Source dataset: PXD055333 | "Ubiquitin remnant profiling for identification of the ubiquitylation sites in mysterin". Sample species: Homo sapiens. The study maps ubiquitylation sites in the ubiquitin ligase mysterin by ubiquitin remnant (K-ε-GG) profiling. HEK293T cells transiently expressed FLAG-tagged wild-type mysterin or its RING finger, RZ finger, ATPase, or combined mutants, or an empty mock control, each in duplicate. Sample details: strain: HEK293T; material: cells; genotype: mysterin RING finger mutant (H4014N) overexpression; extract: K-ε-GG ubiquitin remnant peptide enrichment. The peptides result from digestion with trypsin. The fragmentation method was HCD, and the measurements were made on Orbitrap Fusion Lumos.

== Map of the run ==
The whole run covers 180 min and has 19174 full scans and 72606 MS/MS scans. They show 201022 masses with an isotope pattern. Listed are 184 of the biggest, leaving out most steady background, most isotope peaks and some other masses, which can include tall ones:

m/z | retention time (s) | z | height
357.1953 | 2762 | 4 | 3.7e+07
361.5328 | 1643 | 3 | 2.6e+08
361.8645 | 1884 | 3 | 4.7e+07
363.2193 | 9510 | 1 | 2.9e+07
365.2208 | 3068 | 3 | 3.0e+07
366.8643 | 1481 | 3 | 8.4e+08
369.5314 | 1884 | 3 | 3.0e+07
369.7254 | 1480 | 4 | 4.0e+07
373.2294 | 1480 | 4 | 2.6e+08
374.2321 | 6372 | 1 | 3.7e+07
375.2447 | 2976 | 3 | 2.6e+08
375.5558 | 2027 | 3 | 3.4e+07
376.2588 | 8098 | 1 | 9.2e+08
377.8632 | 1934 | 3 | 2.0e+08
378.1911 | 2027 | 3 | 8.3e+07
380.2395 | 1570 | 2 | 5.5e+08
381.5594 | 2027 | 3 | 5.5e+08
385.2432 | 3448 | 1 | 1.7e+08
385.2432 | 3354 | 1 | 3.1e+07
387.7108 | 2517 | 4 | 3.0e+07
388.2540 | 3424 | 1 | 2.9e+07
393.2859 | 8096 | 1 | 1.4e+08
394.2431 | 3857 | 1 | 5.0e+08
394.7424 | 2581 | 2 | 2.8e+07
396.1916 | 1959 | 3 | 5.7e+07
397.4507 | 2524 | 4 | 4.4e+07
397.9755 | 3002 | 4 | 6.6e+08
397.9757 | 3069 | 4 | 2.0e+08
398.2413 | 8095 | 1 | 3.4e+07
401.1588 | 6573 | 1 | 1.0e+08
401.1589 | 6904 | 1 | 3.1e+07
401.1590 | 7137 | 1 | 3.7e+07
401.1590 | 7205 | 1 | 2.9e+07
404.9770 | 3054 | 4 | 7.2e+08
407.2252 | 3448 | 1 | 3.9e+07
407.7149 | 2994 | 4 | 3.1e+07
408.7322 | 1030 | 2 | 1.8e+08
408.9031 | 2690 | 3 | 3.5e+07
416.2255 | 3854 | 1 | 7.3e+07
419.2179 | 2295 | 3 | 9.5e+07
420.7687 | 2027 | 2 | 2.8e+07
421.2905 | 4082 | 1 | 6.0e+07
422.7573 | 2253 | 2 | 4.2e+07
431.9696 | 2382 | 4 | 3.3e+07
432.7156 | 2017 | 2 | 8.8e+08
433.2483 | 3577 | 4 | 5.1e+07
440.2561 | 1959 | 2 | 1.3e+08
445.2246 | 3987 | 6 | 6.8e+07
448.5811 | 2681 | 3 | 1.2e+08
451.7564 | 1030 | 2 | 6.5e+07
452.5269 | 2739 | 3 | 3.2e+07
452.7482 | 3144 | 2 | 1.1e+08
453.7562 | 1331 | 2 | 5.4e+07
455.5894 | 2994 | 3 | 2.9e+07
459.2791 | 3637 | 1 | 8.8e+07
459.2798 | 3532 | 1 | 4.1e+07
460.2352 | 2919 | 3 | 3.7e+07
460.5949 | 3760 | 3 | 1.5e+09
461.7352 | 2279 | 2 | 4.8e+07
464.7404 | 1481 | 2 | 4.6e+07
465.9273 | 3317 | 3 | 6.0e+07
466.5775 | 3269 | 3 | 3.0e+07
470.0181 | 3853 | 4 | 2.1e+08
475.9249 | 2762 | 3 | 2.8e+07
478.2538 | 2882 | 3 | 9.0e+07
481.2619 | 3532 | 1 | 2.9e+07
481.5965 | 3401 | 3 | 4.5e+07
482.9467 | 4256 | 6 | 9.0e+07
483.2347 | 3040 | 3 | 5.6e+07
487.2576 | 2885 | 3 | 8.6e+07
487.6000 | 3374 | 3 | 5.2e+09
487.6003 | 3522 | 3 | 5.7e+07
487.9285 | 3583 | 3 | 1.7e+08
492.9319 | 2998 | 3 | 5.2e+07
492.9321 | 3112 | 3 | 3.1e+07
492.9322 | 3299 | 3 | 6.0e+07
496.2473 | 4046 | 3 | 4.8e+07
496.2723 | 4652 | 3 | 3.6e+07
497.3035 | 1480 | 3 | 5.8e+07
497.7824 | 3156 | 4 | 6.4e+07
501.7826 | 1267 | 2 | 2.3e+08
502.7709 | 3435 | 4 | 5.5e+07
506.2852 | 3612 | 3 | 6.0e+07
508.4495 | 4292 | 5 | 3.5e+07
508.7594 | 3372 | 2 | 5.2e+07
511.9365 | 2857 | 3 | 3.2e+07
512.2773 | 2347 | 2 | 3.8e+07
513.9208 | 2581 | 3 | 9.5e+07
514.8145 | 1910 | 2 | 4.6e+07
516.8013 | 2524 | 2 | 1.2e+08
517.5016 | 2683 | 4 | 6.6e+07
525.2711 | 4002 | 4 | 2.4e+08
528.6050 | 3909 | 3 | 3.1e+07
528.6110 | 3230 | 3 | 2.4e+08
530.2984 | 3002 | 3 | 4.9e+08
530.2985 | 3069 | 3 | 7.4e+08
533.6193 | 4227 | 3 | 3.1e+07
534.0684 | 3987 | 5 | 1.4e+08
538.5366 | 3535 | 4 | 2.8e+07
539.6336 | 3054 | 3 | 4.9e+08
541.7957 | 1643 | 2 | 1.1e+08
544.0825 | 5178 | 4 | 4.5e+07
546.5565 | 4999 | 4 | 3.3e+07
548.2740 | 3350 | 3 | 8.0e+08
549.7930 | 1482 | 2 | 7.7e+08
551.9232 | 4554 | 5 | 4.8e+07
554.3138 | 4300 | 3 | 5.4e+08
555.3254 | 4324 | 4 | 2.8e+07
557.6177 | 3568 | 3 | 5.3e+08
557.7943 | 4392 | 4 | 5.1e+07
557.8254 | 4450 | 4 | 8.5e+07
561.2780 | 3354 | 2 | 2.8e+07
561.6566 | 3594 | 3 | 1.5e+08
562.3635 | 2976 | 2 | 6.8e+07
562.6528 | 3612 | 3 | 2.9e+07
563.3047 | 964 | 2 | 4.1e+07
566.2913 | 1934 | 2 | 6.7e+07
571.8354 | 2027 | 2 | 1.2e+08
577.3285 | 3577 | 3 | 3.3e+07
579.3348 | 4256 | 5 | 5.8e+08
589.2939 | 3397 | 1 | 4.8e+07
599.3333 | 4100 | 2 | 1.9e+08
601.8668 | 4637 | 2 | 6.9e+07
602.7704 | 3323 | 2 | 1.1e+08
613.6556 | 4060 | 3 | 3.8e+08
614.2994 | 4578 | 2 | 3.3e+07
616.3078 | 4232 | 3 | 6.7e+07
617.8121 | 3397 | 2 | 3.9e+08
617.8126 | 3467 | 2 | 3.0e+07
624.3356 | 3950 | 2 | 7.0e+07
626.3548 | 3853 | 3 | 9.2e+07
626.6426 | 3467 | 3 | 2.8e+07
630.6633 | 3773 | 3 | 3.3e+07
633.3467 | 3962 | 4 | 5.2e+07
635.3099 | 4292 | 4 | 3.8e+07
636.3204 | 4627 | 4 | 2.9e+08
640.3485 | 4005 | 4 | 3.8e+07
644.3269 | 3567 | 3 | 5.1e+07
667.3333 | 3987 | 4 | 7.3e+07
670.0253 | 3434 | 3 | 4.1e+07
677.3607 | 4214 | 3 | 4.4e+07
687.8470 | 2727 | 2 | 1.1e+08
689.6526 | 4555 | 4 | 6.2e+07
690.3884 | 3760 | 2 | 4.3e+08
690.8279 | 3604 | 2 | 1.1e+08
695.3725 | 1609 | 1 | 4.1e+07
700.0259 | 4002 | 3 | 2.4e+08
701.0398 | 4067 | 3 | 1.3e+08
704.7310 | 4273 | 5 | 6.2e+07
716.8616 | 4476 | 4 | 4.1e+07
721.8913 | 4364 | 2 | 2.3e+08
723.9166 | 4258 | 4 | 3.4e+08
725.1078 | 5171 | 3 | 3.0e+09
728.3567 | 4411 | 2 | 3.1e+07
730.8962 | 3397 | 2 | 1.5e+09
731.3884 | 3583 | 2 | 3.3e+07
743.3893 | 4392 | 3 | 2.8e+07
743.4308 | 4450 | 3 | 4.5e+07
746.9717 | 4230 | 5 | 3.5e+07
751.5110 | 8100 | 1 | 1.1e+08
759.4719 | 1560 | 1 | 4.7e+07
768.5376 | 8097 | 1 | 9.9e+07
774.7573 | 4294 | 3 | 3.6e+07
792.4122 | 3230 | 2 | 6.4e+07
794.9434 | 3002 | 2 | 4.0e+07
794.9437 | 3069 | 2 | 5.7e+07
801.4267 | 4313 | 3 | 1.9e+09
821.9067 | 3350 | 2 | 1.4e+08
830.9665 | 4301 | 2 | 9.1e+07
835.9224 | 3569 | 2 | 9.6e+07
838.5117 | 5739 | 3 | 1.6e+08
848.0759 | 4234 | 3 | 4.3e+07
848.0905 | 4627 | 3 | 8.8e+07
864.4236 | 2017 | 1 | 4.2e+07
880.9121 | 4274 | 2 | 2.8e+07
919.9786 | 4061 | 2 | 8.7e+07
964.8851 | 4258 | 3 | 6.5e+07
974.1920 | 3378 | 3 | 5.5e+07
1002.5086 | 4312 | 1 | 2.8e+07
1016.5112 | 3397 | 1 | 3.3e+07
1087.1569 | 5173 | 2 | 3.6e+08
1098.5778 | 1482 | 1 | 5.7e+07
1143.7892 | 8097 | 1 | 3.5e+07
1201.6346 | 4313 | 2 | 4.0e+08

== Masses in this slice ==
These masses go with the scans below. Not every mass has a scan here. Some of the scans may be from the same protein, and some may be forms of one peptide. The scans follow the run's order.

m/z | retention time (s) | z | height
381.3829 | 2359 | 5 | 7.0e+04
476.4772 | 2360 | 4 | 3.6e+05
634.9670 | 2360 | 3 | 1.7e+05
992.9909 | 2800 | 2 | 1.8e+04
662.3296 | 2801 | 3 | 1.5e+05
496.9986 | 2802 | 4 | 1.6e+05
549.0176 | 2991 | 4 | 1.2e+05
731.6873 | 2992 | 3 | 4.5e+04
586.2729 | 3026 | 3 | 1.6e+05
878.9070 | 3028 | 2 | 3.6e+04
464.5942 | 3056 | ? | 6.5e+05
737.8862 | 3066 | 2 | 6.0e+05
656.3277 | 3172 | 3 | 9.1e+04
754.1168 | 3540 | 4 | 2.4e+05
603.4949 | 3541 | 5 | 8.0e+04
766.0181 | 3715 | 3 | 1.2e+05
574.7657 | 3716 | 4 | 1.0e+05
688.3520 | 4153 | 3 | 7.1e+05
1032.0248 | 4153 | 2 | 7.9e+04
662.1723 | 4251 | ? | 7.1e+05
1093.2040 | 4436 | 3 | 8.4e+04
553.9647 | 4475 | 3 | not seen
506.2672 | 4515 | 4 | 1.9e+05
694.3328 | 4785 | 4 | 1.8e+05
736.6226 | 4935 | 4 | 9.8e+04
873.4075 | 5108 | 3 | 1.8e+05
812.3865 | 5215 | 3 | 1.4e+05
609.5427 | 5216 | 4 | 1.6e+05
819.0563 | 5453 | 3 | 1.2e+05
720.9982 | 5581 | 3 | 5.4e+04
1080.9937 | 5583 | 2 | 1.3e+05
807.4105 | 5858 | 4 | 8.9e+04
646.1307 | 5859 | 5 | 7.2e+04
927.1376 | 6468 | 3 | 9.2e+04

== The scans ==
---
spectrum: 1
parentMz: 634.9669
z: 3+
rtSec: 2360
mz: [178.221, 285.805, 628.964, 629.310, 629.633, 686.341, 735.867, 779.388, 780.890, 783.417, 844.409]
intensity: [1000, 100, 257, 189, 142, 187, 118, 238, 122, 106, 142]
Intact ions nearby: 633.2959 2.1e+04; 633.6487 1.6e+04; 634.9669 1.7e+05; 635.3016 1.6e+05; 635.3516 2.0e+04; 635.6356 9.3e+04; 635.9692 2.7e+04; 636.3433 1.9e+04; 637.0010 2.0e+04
Peptide call: ESESVDKVMDQK[GG]EHK - 70%; else ESESVDK[GG]VMDQKEHK - 10%; else ESESVDKVMDQKEHK[GG] - 10%
The doubt is over which residue is modified.
Protein: Heterogeneous nuclear ribonucleoprotein D0 (HNRNPD, Q14103)
Fragment ions for the first candidate: 628.96 p-H2O^3+, 686.34 y10^2+, 735.87 y11^2+, 779.39 y12^2+, 783.42 y5

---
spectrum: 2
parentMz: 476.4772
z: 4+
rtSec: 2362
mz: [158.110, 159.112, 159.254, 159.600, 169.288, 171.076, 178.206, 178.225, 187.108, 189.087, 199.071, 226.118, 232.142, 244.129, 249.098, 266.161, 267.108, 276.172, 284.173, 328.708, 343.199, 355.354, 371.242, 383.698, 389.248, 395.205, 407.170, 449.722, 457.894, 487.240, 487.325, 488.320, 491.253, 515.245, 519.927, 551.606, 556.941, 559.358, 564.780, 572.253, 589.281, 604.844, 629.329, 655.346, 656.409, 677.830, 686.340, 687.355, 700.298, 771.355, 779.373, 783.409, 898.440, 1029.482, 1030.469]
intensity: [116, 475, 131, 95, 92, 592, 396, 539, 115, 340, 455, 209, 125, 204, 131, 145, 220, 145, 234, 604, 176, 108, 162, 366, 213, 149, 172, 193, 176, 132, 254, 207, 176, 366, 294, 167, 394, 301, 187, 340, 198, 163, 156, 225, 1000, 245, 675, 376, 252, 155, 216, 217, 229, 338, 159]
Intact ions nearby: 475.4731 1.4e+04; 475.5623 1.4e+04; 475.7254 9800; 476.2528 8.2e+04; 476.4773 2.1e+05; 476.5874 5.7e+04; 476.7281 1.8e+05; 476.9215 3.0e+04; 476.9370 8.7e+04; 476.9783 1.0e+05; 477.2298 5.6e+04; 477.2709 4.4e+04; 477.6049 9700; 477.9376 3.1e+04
Peptide call: ESESVDKVMDQK[GG]EHK - 99%
Protein: Heterogeneous nuclear ribonucleoprotein D0 (HNRNPD, Q14103)
Fragment ions: 189.09 a2, 199.07 b2-H2O, 266.16 y2-H2O, 284.17 y2, 343.20 internal VDK, 383.70 y5-NH3^2+, 395.21 y3-H2O, 449.72 y6^2+, 457.89 y10^3+, 515.25 y7^2+, 519.93 y12^3+, 564.78 y8^2+, 655.35 y4, 677.83 y10-NH3^2+, 686.34 y10^2+, 779.37 y12^2+, 783.41 y5, 898.44 y6, 1029.48 y7

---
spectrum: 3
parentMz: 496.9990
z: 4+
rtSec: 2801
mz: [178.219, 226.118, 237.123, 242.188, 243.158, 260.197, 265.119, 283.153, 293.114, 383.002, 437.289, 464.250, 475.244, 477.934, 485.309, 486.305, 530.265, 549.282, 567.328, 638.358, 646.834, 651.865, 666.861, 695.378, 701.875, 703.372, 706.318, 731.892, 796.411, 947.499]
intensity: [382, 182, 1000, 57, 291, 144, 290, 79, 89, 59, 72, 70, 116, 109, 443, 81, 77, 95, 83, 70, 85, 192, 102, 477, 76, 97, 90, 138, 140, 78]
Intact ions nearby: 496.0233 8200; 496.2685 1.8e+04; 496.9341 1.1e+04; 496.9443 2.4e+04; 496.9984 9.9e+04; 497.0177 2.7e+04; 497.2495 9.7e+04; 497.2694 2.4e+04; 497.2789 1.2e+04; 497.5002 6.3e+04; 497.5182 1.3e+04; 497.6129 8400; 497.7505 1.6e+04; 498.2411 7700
Peptide call: TYEEGLK[GG]HEANNPQLK - 90%
Protein: Stress-induced-phosphoprotein 1 (STIP1, P31948)
Fragment ions: 226.12 internal PQ, 237.12 a2, 242.19 y2-H2O, 243.16 y4^2+, 260.20 y2, 265.12 b2, 293.11 internal YE, 485.31 y4, 646.83 y10^2+, 731.89 y12^2+, 796.41 y13^2+

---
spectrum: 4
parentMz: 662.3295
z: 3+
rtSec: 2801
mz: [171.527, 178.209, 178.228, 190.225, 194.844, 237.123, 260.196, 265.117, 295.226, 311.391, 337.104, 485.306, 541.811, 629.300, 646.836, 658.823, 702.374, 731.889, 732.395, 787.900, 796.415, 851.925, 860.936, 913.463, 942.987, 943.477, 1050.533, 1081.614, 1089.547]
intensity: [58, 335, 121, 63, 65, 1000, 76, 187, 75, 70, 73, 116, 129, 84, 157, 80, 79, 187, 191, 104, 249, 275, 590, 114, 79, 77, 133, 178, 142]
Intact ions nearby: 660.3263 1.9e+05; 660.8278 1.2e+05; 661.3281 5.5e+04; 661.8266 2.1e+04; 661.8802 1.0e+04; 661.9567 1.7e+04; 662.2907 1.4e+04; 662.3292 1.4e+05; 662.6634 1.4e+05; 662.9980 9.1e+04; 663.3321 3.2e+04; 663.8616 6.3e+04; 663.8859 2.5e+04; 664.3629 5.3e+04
Same neutral mass as scan 3, in a different charge state and at about the same time. Shared peaks include that scan's b2, y2, y4, y10^2+, y12^2+ and y13^2+.
Peptide call: TYEEGLK[GG]HEANNPQLK - 99%
Protein: Stress-induced-phosphoprotein 1 (STIP1, P31948)
Fragment ions: 237.12 a2, 260.20 y2, 265.12 b2, 485.31 y4, 646.84 y10^2+, 731.89 y12^2+, 732.40 y12^2+ iso1, 787.90 y13-NH3^2+, 796.42 y13^2+, 851.93 y14-H2O^2+, 860.94 y14^2+, 913.46 y8, 1050.53 y9

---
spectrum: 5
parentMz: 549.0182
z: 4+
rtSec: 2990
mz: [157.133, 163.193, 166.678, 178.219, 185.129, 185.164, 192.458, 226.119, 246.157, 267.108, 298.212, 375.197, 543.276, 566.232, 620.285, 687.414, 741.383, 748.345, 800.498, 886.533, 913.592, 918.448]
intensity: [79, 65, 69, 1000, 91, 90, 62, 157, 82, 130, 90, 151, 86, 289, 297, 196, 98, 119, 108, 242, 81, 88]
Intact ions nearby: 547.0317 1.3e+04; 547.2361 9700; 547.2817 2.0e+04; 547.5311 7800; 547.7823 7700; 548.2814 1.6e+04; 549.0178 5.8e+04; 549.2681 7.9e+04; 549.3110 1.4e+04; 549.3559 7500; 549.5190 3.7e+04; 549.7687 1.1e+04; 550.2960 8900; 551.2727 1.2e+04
Peptide call: HEANNPQLK[GG]EGLQNMEAR - 90%
Protein: Stress-induced-phosphoprotein 1 (STIP1, P31948)
Fragment ions: 246.16 y2, 267.11 b2, 375.20 y3, 543.28 y13^3+, 566.23 b5, 620.29 y5, 748.35 y6, 918.45 y8

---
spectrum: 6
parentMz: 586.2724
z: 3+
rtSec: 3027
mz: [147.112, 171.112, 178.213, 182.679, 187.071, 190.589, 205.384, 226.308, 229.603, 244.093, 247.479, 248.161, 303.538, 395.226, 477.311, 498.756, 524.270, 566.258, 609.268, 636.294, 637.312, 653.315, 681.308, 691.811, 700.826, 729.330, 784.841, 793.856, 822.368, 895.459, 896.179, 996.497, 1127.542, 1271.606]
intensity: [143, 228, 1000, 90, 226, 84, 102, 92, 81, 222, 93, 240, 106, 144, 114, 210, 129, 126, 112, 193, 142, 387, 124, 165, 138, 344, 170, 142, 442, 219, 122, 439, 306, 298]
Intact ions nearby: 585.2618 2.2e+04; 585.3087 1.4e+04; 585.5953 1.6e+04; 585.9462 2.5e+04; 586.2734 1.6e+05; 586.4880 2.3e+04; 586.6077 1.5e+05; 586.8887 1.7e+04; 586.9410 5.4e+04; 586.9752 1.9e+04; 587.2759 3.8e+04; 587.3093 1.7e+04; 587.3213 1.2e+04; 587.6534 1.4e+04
Peptide call: LGEGEGSMTK[GG]EEFTK - 99%
Protein: Sorting nexin-6 (SNX6, Q9UNH7)
Fragment ions: 147.11 y1, 171.11 b2, 187.07 internal GE, 244.09 internal GEG, 248.16 y2, 395.23 y3, 498.76 y7^2+, 524.27 y4, 636.29 y10^2+, 653.32 y5, 691.81 y11-H2O^2+, 700.83 y11^2+, 729.33 y12^2+, 784.84 y13-H2O^2+, 793.86 y13^2+, 822.37 y14^2+, 895.46 y6, 996.50 y7, 1127.54 y8, 1271.61 y10

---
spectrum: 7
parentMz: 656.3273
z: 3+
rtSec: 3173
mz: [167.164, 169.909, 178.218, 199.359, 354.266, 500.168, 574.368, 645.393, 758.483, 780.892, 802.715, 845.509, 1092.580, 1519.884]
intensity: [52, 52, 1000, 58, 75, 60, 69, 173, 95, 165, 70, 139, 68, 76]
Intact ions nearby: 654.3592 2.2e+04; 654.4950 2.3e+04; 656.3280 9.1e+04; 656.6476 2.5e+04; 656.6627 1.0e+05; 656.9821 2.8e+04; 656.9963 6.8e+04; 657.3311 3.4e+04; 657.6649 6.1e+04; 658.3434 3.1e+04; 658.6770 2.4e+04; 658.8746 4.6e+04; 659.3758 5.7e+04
Peptide call: GGVGK[GG]TTC[Carbamidomethyl]SC[Carbamidomethyl]SLAVQLSK - 60%
Protein: ATPase GET3 (GET3, O43681), if the peptide is right
Fragment ions: 645.39 y6, 758.48 y7, 845.51 y8, 1092.58 y10

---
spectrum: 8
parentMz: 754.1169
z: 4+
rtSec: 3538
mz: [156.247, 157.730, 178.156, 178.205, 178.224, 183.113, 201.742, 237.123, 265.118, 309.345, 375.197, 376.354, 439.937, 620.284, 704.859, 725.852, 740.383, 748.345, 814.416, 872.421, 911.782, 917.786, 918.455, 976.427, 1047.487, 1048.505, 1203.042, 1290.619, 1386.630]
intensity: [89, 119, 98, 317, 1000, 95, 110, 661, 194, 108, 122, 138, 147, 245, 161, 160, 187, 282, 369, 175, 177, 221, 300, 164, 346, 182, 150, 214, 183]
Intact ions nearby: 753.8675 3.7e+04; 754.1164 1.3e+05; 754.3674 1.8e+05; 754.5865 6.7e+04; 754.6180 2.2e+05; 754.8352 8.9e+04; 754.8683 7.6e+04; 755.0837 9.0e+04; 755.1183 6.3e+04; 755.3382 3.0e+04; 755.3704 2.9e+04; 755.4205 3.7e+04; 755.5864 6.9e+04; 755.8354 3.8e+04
Compared with scan 5, this peptide measures about 820.39 Da heavier. The peaks in common include that scan's y3, y5, y6 and y8. Moved by the same mass: that scan's b5 to 1386.63 (b12 here).
Peptide call: TYEEGLKHEANNPQLK[GG]EGLQNMEAR - 90%
Protein: Stress-induced-phosphoprotein 1 (STIP1, P31948)
Fragment ions: 237.12 a2, 265.12 b2, 375.20 y3, 620.28 y5, 748.35 y6, 814.42 y13^2+, 918.46 y8, 1047.49 y9, 1048.51 b17^2+, 1386.63 b12

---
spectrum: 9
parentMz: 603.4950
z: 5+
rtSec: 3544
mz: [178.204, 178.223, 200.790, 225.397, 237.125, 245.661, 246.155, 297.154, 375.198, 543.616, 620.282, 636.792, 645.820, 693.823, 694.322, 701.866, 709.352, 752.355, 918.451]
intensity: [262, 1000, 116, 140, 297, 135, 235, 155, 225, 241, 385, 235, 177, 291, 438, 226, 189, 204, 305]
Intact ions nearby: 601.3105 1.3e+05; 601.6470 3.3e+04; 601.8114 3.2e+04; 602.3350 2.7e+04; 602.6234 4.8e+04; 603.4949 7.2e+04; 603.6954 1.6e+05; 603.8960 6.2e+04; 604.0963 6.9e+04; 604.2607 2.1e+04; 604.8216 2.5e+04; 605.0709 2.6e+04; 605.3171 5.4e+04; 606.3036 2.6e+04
Same neutral mass as scan 8, in a different charge state and at about the same time. Shared peaks include that scan's y3, y5 and y8.
Peptide call: TYEEGLKHEANNPQLK[GG]EGLQNMEAR - 80%; else TYEEGLK[GG]HEANNPQLKEGLQNMEAR - 10%
The doubt is over which residue is modified.
Protein: Stress-induced-phosphoprotein 1 (STIP1, P31948)
Fragment ions for the first candidate: 237.13 a2, 246.16 y2, 375.20 y3, 620.28 y5, 636.79 b11^2+, 693.82 b12^2+, 694.32 b12^2+ iso1, 701.87 y11^2+, 918.45 y8

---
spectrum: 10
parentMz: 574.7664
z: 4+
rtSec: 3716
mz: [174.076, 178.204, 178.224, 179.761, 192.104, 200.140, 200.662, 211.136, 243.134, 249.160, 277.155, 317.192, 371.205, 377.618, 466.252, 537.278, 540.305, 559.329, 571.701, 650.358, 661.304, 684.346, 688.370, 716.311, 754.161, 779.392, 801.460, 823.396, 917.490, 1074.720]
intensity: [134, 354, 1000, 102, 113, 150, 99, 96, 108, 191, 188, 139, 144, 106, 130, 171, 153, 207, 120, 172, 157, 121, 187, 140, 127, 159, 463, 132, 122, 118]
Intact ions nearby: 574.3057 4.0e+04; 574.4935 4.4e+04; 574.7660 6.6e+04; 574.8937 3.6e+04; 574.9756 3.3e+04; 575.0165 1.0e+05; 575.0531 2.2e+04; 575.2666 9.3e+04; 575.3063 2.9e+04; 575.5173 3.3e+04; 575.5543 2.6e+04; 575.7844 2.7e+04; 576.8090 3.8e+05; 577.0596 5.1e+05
Peptide call: LKDEDDEDDC[Carbamidomethyl]FILEK[GG]AAR - 90%
Protein: Structural maintenance of chromosomes flexible hinge domain-containing protein 1 (SMCHD1, A6NHR9)
Fragment ions: 317.19 y3, 559.33 y4, 688.37 y5, 716.31 b6, 801.46 y6

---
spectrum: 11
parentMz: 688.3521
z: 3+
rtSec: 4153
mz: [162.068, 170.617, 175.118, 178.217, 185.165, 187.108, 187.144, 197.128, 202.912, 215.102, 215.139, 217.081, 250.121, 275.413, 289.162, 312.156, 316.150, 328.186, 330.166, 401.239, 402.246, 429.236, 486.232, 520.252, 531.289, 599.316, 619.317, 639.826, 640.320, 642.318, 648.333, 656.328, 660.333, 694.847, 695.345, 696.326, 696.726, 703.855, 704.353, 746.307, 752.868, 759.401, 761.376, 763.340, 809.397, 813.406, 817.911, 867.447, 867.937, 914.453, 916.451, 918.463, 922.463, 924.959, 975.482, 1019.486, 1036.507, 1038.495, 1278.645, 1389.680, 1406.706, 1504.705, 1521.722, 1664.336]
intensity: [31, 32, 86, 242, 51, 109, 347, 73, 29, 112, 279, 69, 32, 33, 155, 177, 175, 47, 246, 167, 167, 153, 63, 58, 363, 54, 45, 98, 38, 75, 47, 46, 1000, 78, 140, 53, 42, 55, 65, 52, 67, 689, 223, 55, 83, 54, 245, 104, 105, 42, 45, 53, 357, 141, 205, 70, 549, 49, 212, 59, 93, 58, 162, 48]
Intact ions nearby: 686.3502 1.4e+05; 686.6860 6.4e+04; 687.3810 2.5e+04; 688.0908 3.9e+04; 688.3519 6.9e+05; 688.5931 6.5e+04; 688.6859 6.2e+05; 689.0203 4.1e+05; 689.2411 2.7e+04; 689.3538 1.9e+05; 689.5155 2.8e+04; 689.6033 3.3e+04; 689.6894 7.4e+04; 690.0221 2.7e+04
Peptide call: ITDVLDQK[GG]NYVEELNR - 99%
Protein: RUN and FYVE domain-containing protein 1 (RUFY1, Q96T51)
Fragment ions: 175.12 y1, 187.11 internal DV-CO, 187.14 a2, 197.13 b2-H2O, 215.10 internal DV, 215.14 b2, 217.08 internal TD, 289.16 y2, 312.16 b3-H2O, 316.15 internal TDV, 328.19 internal DVL, 330.17 b3, 401.24 a4, 402.25 y3, 429.24 b4, 486.23 internal DQK[GG], 520.25 internal K[GG]NY, 531.29 y4, 599.32 internal LDQK[GG], 619.32 internal K[GG]NYV, 639.83 y9^2+, 642.32 y5-H2O, 660.33 y5, 694.85 y10-H2O^2+, 695.35 y10-NH3^2+, 703.86 y10^2+, 704.35 y10^2+ iso1, 759.40 y6, 761.38 y11^2+, 809.40 y12-NH3^2+, 817.91 y12^2+, 867.45 y13^2+, 916.45 y14-NH3^2+, 922.46 y7, 924.96 y14^2+, 975.48 y15^2+, 1019.49 y8-NH3, 1036.51 y8, 1278.65 y9, 1389.68 y10-NH3, 1406.71 y10, 1504.71 y11-NH3, 1521.72 y11

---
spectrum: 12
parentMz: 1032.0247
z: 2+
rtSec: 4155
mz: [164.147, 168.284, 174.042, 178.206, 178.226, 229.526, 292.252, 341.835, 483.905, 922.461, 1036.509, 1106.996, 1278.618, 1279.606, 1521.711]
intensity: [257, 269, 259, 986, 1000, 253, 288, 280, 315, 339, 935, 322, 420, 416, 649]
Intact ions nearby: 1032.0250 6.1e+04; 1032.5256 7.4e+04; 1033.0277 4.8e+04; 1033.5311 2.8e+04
The same neutral mass as scan 11, in a different charge state and at about the same time. Shared peaks include that scan's y7, y8, y9 and y11.
Peptide call: ITDVLDQK[GG]NYVEELNR - 90%
Protein: RUN and FYVE domain-containing protein 1 (RUFY1, Q96T51)
Fragment ions: 922.46 y7, 1036.51 y8, 1278.62 y9, 1521.71 y11

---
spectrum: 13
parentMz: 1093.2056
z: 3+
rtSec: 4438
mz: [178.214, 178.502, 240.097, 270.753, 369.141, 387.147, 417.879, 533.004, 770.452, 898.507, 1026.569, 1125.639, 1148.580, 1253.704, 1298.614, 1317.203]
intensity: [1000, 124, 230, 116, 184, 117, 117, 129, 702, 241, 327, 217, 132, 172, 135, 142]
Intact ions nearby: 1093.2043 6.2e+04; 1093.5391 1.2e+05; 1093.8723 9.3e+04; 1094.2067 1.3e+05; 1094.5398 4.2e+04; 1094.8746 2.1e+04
Peptide call: EQEMQEC[Carbamidomethyl]TTQIQYLK[GG]QVQQPSVAQLR - 60%
Protein: Pre-mRNA-splicing regulator WTAP (WTAP, Q15007), if the peptide is right
Fragment ions: 240.10 b2-H2O, 369.14 b3-H2O, 387.15 b3, 770.45 y7, 898.51 y8, 1026.57 y9, 1125.64 y10, 1253.70 y11

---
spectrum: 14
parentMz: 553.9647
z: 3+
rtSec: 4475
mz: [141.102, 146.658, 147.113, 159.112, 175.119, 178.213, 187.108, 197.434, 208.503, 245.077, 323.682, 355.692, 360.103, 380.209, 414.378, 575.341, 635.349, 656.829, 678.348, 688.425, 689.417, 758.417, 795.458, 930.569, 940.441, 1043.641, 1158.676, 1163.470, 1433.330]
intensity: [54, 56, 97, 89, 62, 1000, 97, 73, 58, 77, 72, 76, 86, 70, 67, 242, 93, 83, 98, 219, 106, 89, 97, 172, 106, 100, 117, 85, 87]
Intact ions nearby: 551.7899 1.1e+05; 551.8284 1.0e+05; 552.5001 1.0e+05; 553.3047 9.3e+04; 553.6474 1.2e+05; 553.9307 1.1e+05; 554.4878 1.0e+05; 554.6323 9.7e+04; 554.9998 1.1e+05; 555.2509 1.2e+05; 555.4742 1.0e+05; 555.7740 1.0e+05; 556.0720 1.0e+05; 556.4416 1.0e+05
Peptide call: VSADEDLK[GG]LSDLLK - 99%
Protein: Sorting nexin-6 (SNX6, Q9UNH7)
Fragment ions: 147.11 y1, 159.11 a2, 187.11 b2, 360.10 internal DED, 575.34 y5, 688.43 y6, 930.57 y7, 1043.64 y8, 1158.68 y9

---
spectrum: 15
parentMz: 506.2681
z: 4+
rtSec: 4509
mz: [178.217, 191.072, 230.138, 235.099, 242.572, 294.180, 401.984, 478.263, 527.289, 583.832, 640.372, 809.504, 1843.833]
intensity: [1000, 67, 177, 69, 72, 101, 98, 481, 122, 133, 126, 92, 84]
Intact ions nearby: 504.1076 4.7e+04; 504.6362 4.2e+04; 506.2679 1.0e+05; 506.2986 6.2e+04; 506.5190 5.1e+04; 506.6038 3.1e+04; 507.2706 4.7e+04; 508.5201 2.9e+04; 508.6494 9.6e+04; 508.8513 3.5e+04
Peptide call: SDAPTGDVLLDEALK[GG]HVK - 50%; else SDAPTGDVLLDEALKHVK[GG] - 5%
The doubt is over which residue is modified.
Protein: Golgi phosphoprotein 3 (GOLPH3, Q9H4A6), if the peptide is right
Fragment ions for the first candidate: 527.29 y8^2+, 583.83 y9^2+, 640.37 y10^2+, 809.50 y6

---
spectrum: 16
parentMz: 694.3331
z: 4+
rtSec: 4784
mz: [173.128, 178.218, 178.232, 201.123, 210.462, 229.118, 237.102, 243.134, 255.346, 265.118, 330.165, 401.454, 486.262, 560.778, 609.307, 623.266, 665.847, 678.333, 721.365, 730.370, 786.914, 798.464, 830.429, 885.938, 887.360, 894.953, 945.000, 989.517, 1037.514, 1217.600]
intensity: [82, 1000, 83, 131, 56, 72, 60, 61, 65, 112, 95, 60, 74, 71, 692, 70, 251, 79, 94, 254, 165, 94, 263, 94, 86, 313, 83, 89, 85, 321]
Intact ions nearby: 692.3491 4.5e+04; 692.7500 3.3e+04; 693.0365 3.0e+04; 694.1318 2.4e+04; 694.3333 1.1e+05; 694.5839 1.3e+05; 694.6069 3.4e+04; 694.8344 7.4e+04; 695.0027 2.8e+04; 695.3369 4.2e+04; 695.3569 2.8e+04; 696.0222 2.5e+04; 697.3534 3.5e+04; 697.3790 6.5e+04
Peptide call: EYFGGFGEVESIELPMDNKTNK[GG]R - 55%; else EYFGGFGEVESIELPMDNK[GG]TNKR - 35%
The doubt is over which residue is modified.
Protein: Heterogeneous nuclear ribonucleoprotein D0 (HNRNPD, Q14103)
Fragment ions for the first candidate: 173.13 internal SI-CO, 201.12 internal SI, 229.12 internal EV, 243.13 internal IE, 265.12 a2, 330.17 internal ESI, 486.26 y7-H2O^2+, 560.78 y8^2+, 609.31 y9^2+, 665.85 y10^2+, 721.37 y11-H2O^2+, 730.37 y11^2+, 786.91 y12^2+, 830.43 y13^2+, 885.94 y14-H2O^2+, 887.36 b8, 894.95 y14^2+, 989.52 y7, 1037.51 y17^2+, 1217.60 y9

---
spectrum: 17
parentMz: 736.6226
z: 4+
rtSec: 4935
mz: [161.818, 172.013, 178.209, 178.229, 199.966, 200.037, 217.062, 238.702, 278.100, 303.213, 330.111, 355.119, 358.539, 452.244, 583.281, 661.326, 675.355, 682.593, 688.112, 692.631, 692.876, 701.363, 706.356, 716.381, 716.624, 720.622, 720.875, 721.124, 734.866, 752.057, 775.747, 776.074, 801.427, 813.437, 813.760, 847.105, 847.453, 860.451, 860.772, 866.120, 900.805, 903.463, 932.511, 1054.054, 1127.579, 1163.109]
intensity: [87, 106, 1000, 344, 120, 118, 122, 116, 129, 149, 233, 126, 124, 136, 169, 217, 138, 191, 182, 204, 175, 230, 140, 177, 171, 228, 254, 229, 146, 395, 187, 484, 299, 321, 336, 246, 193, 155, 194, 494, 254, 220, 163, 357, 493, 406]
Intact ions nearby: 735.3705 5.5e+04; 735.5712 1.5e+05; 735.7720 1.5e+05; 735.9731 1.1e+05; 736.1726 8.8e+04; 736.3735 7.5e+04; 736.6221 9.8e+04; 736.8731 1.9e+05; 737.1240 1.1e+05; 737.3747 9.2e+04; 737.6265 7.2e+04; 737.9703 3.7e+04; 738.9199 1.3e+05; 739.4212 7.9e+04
Peptide call: [Acetyl]-ASM[Oxidation]GTLAFDEYGRPFLIIK[GG]DQDRK - 90%
Protein: T-complex protein 1 subunit epsilon (CCT5, P48643)
Fragment ions: 303.21 y2, 330.11 b3-H2O, 452.24 y6^2+, 661.33 y5, 720.62 p-CH4SO^4+, 720.88 p-CH4SO^4+ iso1, 721.12 p-CH4SO^4+ iso2, 752.06 y17^3+, 775.75 y18^3+, 813.44 y19^3+, 847.11 y20^3+, 866.12 y21^3+, 903.46 y6, 1054.05 y16^2+, 1127.58 y17^2+, 1163.11 y18^2+

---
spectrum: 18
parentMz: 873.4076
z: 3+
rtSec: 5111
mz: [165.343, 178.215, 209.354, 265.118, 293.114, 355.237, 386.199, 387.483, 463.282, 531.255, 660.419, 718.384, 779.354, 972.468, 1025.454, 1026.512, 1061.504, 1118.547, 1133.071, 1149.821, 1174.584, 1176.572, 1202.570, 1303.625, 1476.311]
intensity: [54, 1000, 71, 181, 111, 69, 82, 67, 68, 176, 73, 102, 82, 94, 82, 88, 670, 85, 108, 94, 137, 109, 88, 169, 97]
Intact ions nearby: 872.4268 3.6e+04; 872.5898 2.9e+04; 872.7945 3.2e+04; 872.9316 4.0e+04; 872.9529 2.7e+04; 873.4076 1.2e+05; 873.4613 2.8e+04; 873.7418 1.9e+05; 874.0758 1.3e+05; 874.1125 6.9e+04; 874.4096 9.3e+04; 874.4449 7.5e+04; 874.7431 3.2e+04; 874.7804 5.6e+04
Peptide call: EYFGGFGEVESIELPMDNK[GG]TNK - 55%
Protein: Heterogeneous nuclear ribonucleoprotein D0 (HNRNPD, Q14103), if the peptide is right
Fragment ions: 265.12 a2, 293.11 b2, 531.26 y8^2+, 718.38 y5, 1061.50 y8, 1174.58 y9, 1303.63 y10

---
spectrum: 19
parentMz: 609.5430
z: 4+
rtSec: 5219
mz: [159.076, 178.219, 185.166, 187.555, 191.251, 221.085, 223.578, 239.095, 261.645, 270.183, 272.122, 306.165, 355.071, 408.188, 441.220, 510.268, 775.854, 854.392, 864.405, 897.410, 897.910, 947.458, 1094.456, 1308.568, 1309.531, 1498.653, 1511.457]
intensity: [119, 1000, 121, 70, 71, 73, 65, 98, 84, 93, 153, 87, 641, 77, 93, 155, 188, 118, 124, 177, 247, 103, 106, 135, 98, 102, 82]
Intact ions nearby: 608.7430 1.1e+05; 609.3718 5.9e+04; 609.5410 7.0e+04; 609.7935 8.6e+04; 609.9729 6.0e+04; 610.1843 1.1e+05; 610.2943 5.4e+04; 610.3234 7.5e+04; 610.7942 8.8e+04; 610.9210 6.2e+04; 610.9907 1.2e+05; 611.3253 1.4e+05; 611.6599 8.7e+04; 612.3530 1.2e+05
Peptide call: SADGVIVSGVK[GG]DVDDFFEHER - 90%
Protein: Sorting nexin-6 (SNX6, Q9UNH7)
Fragment ions: 159.08 b2, 270.18 internal GVI, 441.22 y3, 775.85 y11^2+, 864.41 y6, 897.41 y14^2+, 897.91 y14^2+ iso1, 1094.46 y8, 1308.57 y10

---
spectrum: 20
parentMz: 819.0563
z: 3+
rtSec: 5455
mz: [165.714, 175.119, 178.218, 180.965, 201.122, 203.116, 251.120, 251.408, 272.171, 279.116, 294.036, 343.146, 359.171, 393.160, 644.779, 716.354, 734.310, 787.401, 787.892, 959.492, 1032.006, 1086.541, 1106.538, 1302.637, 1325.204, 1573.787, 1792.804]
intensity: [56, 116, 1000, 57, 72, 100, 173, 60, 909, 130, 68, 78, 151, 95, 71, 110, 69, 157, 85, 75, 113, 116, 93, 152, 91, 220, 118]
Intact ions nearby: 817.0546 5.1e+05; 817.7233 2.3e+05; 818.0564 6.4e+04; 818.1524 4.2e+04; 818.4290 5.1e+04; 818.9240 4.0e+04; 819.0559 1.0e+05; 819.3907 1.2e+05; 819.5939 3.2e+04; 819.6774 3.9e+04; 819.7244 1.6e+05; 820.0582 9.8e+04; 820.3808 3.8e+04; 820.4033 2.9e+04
Peptide call: FMNPFNMPNLYQK[GG]LESDPR - 90%
Protein: Stress-induced-phosphoprotein 1 (STIP1, P31948)
Fragment ions: 175.12 y1, 251.12 a2, 272.17 y2, 279.12 b2, 359.17 internal NPF, 393.16 b3, 716.35 y6, 787.40 y12^2+, 1032.01 y16^2+, 1086.54 y8, 1573.79 y12

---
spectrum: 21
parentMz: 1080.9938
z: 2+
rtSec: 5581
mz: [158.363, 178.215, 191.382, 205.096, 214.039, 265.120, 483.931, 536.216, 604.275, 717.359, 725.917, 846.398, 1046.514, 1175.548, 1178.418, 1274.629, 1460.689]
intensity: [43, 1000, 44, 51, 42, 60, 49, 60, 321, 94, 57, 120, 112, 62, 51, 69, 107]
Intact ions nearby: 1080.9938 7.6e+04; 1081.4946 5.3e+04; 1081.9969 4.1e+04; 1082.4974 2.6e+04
Peptide call: EYFGGFGEVESIELPMDNK - 90%
Protein: Heterogeneous nuclear ribonucleoprotein D0 (HNRNPD, Q14103)
Fragment ions: 205.10 internal FG, 265.12 a2, 536.22 b5-H2O, 604.28 y5, 717.36 y6, 846.40 y7, 1046.51 y9, 1175.55 y10, 1274.63 y11, 1460.69 y13

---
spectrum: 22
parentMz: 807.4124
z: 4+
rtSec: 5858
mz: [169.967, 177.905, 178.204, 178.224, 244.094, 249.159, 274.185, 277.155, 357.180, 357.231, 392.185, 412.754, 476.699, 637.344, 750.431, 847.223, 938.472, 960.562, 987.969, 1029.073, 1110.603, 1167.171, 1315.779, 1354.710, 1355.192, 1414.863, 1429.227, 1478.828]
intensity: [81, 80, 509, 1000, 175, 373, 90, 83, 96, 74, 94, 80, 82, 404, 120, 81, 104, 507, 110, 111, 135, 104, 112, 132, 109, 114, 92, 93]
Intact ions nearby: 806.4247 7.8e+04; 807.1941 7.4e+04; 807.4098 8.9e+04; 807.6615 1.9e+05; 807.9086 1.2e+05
Peptide call: YLDQMEDLYEDFHIVK[GG]LPLLPHEVR - 90%
Protein: ATPase GET3 (GET3, O43681)
Fragment ions: 249.16 a2, 274.19 y2, 277.16 b2, 357.18 internal LDQ, 392.19 b3, 637.34 y5, 750.43 y6, 960.56 y8, 1315.78 y10, 1414.86 y11

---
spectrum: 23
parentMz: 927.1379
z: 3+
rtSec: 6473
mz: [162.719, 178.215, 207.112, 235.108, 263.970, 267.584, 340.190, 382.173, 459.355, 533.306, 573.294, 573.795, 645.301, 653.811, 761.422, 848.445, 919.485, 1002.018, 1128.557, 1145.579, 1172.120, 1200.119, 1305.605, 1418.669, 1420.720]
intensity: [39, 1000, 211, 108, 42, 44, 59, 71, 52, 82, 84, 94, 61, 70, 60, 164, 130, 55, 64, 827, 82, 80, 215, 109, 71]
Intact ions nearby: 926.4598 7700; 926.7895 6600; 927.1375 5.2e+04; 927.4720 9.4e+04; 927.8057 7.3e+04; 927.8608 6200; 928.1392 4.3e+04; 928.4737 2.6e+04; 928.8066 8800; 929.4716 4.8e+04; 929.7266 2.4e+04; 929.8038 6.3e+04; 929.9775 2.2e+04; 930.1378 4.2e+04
Peptide call: SFFGPLELVEK[GG]LC[Carbamidomethyl]PEASDIATSVR - 90%
Protein: RUN and FYVE domain-containing protein 1 (RUFY1, Q96T51)
Fragment ions: 207.11 a2, 235.11 b2, 340.19 internal PLE, 382.17 b3, 533.31 y5, 573.29 y11^2+, 573.80 y11^2+ iso1, 645.30 internal EK[GG]LC[Carbamidomethyl], 761.42 y7, 848.45 y8, 919.49 y9, 1128.56 y11-NH3, 1145.58 y11, 1305.61 y12

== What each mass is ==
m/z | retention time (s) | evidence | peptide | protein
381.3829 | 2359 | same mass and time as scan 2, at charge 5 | ESESVDKVMDQK[GG]EHK | HNRNPD
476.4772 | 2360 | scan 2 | ESESVDKVMDQK[GG]EHK | HNRNPD
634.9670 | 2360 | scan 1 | ESESVDKVMDQK[GG]EHK (site uncertain) | HNRNPD
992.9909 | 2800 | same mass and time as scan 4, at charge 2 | TYEEGLK[GG]HEANNPQLK | STIP1
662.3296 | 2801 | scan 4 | TYEEGLK[GG]HEANNPQLK | STIP1
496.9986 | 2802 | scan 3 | TYEEGLK[GG]HEANNPQLK | STIP1
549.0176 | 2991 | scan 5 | HEANNPQLK[GG]EGLQNMEAR | STIP1
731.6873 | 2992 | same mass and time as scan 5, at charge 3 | HEANNPQLK[GG]EGLQNMEAR | STIP1
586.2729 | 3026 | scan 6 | LGEGEGSMTK[GG]EEFTK | SNX6
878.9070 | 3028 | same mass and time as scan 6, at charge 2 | LGEGEGSMTK[GG]EEFTK | SNX6
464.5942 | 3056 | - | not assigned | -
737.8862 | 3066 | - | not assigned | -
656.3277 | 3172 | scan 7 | GGVGK[GG]TTC[Carbamidomethyl]SC[Carbamidomethyl]SLAVQLSK (uncertain) | GET3, if the peptide is right
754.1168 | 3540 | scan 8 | TYEEGLKHEANNPQLK[GG]EGLQNMEAR | STIP1
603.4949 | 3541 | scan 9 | TYEEGLKHEANNPQLK[GG]EGLQNMEAR (site uncertain) | STIP1
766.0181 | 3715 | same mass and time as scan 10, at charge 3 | LKDEDDEDDC[Carbamidomethyl]FILEK[GG]AAR | SMCHD1
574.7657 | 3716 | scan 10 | LKDEDDEDDC[Carbamidomethyl]FILEK[GG]AAR | SMCHD1
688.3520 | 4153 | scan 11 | ITDVLDQK[GG]NYVEELNR | RUFY1
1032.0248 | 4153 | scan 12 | ITDVLDQK[GG]NYVEELNR | RUFY1
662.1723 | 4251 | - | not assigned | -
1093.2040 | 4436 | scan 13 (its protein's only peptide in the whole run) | EQEMQEC[Carbamidomethyl]TTQIQYLK[GG]QVQQPSVAQLR (uncertain) | WTAP, if the peptide is right (rests on one peptide)
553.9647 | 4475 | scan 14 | VSADEDLK[GG]LSDLLK | SNX6
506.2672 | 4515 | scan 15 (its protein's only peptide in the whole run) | SDAPTGDVLLDEALK[GG]HVK (uncertain) | GOLPH3, if the peptide is right (rests on one peptide)
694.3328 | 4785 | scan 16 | EYFGGFGEVESIELPMDNKTNK[GG]R (site uncertain) | HNRNPD
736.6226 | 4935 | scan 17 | [Acetyl]-ASM[Oxidation]GTLAFDEYGRPFLIIK[GG]DQDRK | CCT5
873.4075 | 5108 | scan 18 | EYFGGFGEVESIELPMDNK[GG]TNK (uncertain) | HNRNPD, if the peptide is right
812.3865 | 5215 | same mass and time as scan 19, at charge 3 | SADGVIVSGVK[GG]DVDDFFEHER | SNX6
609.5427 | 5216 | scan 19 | SADGVIVSGVK[GG]DVDDFFEHER | SNX6
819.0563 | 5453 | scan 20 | FMNPFNMPNLYQK[GG]LESDPR | STIP1
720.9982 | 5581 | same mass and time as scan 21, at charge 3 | EYFGGFGEVESIELPMDNK | HNRNPD
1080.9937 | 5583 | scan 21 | EYFGGFGEVESIELPMDNK | HNRNPD
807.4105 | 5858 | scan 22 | YLDQMEDLYEDFHIVK[GG]LPLLPHEVR | GET3
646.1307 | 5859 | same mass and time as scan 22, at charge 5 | YLDQMEDLYEDFHIVK[GG]LPLLPHEVR | GET3
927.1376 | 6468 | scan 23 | SFFGPLELVEK[GG]LC[Carbamidomethyl]PEASDIATSVR | RUFY1

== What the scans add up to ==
- Scans 1, 2, 16 and 21: 3 peptides of Heterogeneous nuclear ribonucleoprotein D0 (HNRNPD, Q14103). These scans cover residues 147-161 and 200-222 of its 355 residues. Scan 18 may belong here too.
- Scans 3, 4, 5, 8, 9 and 20: 4 peptides of Stress-induced-phosphoprotein 1 (STIP1, P31948). These scans cover residues 94-118 and 124-142 of its 543 residues.
- Scans 6, 14 and 19: 3 peptides of Sorting nexin-6 (SNX6, Q9UNH7). These scans cover residues 110-124, 194-214 and 284-297 of its 406 residues.
- Scans 11, 12 and 23: 2 peptides of RUN and FYVE domain-containing protein 1 (RUFY1, Q96T51). These scans cover residues 172-195 and 301-316 of its 708 residues.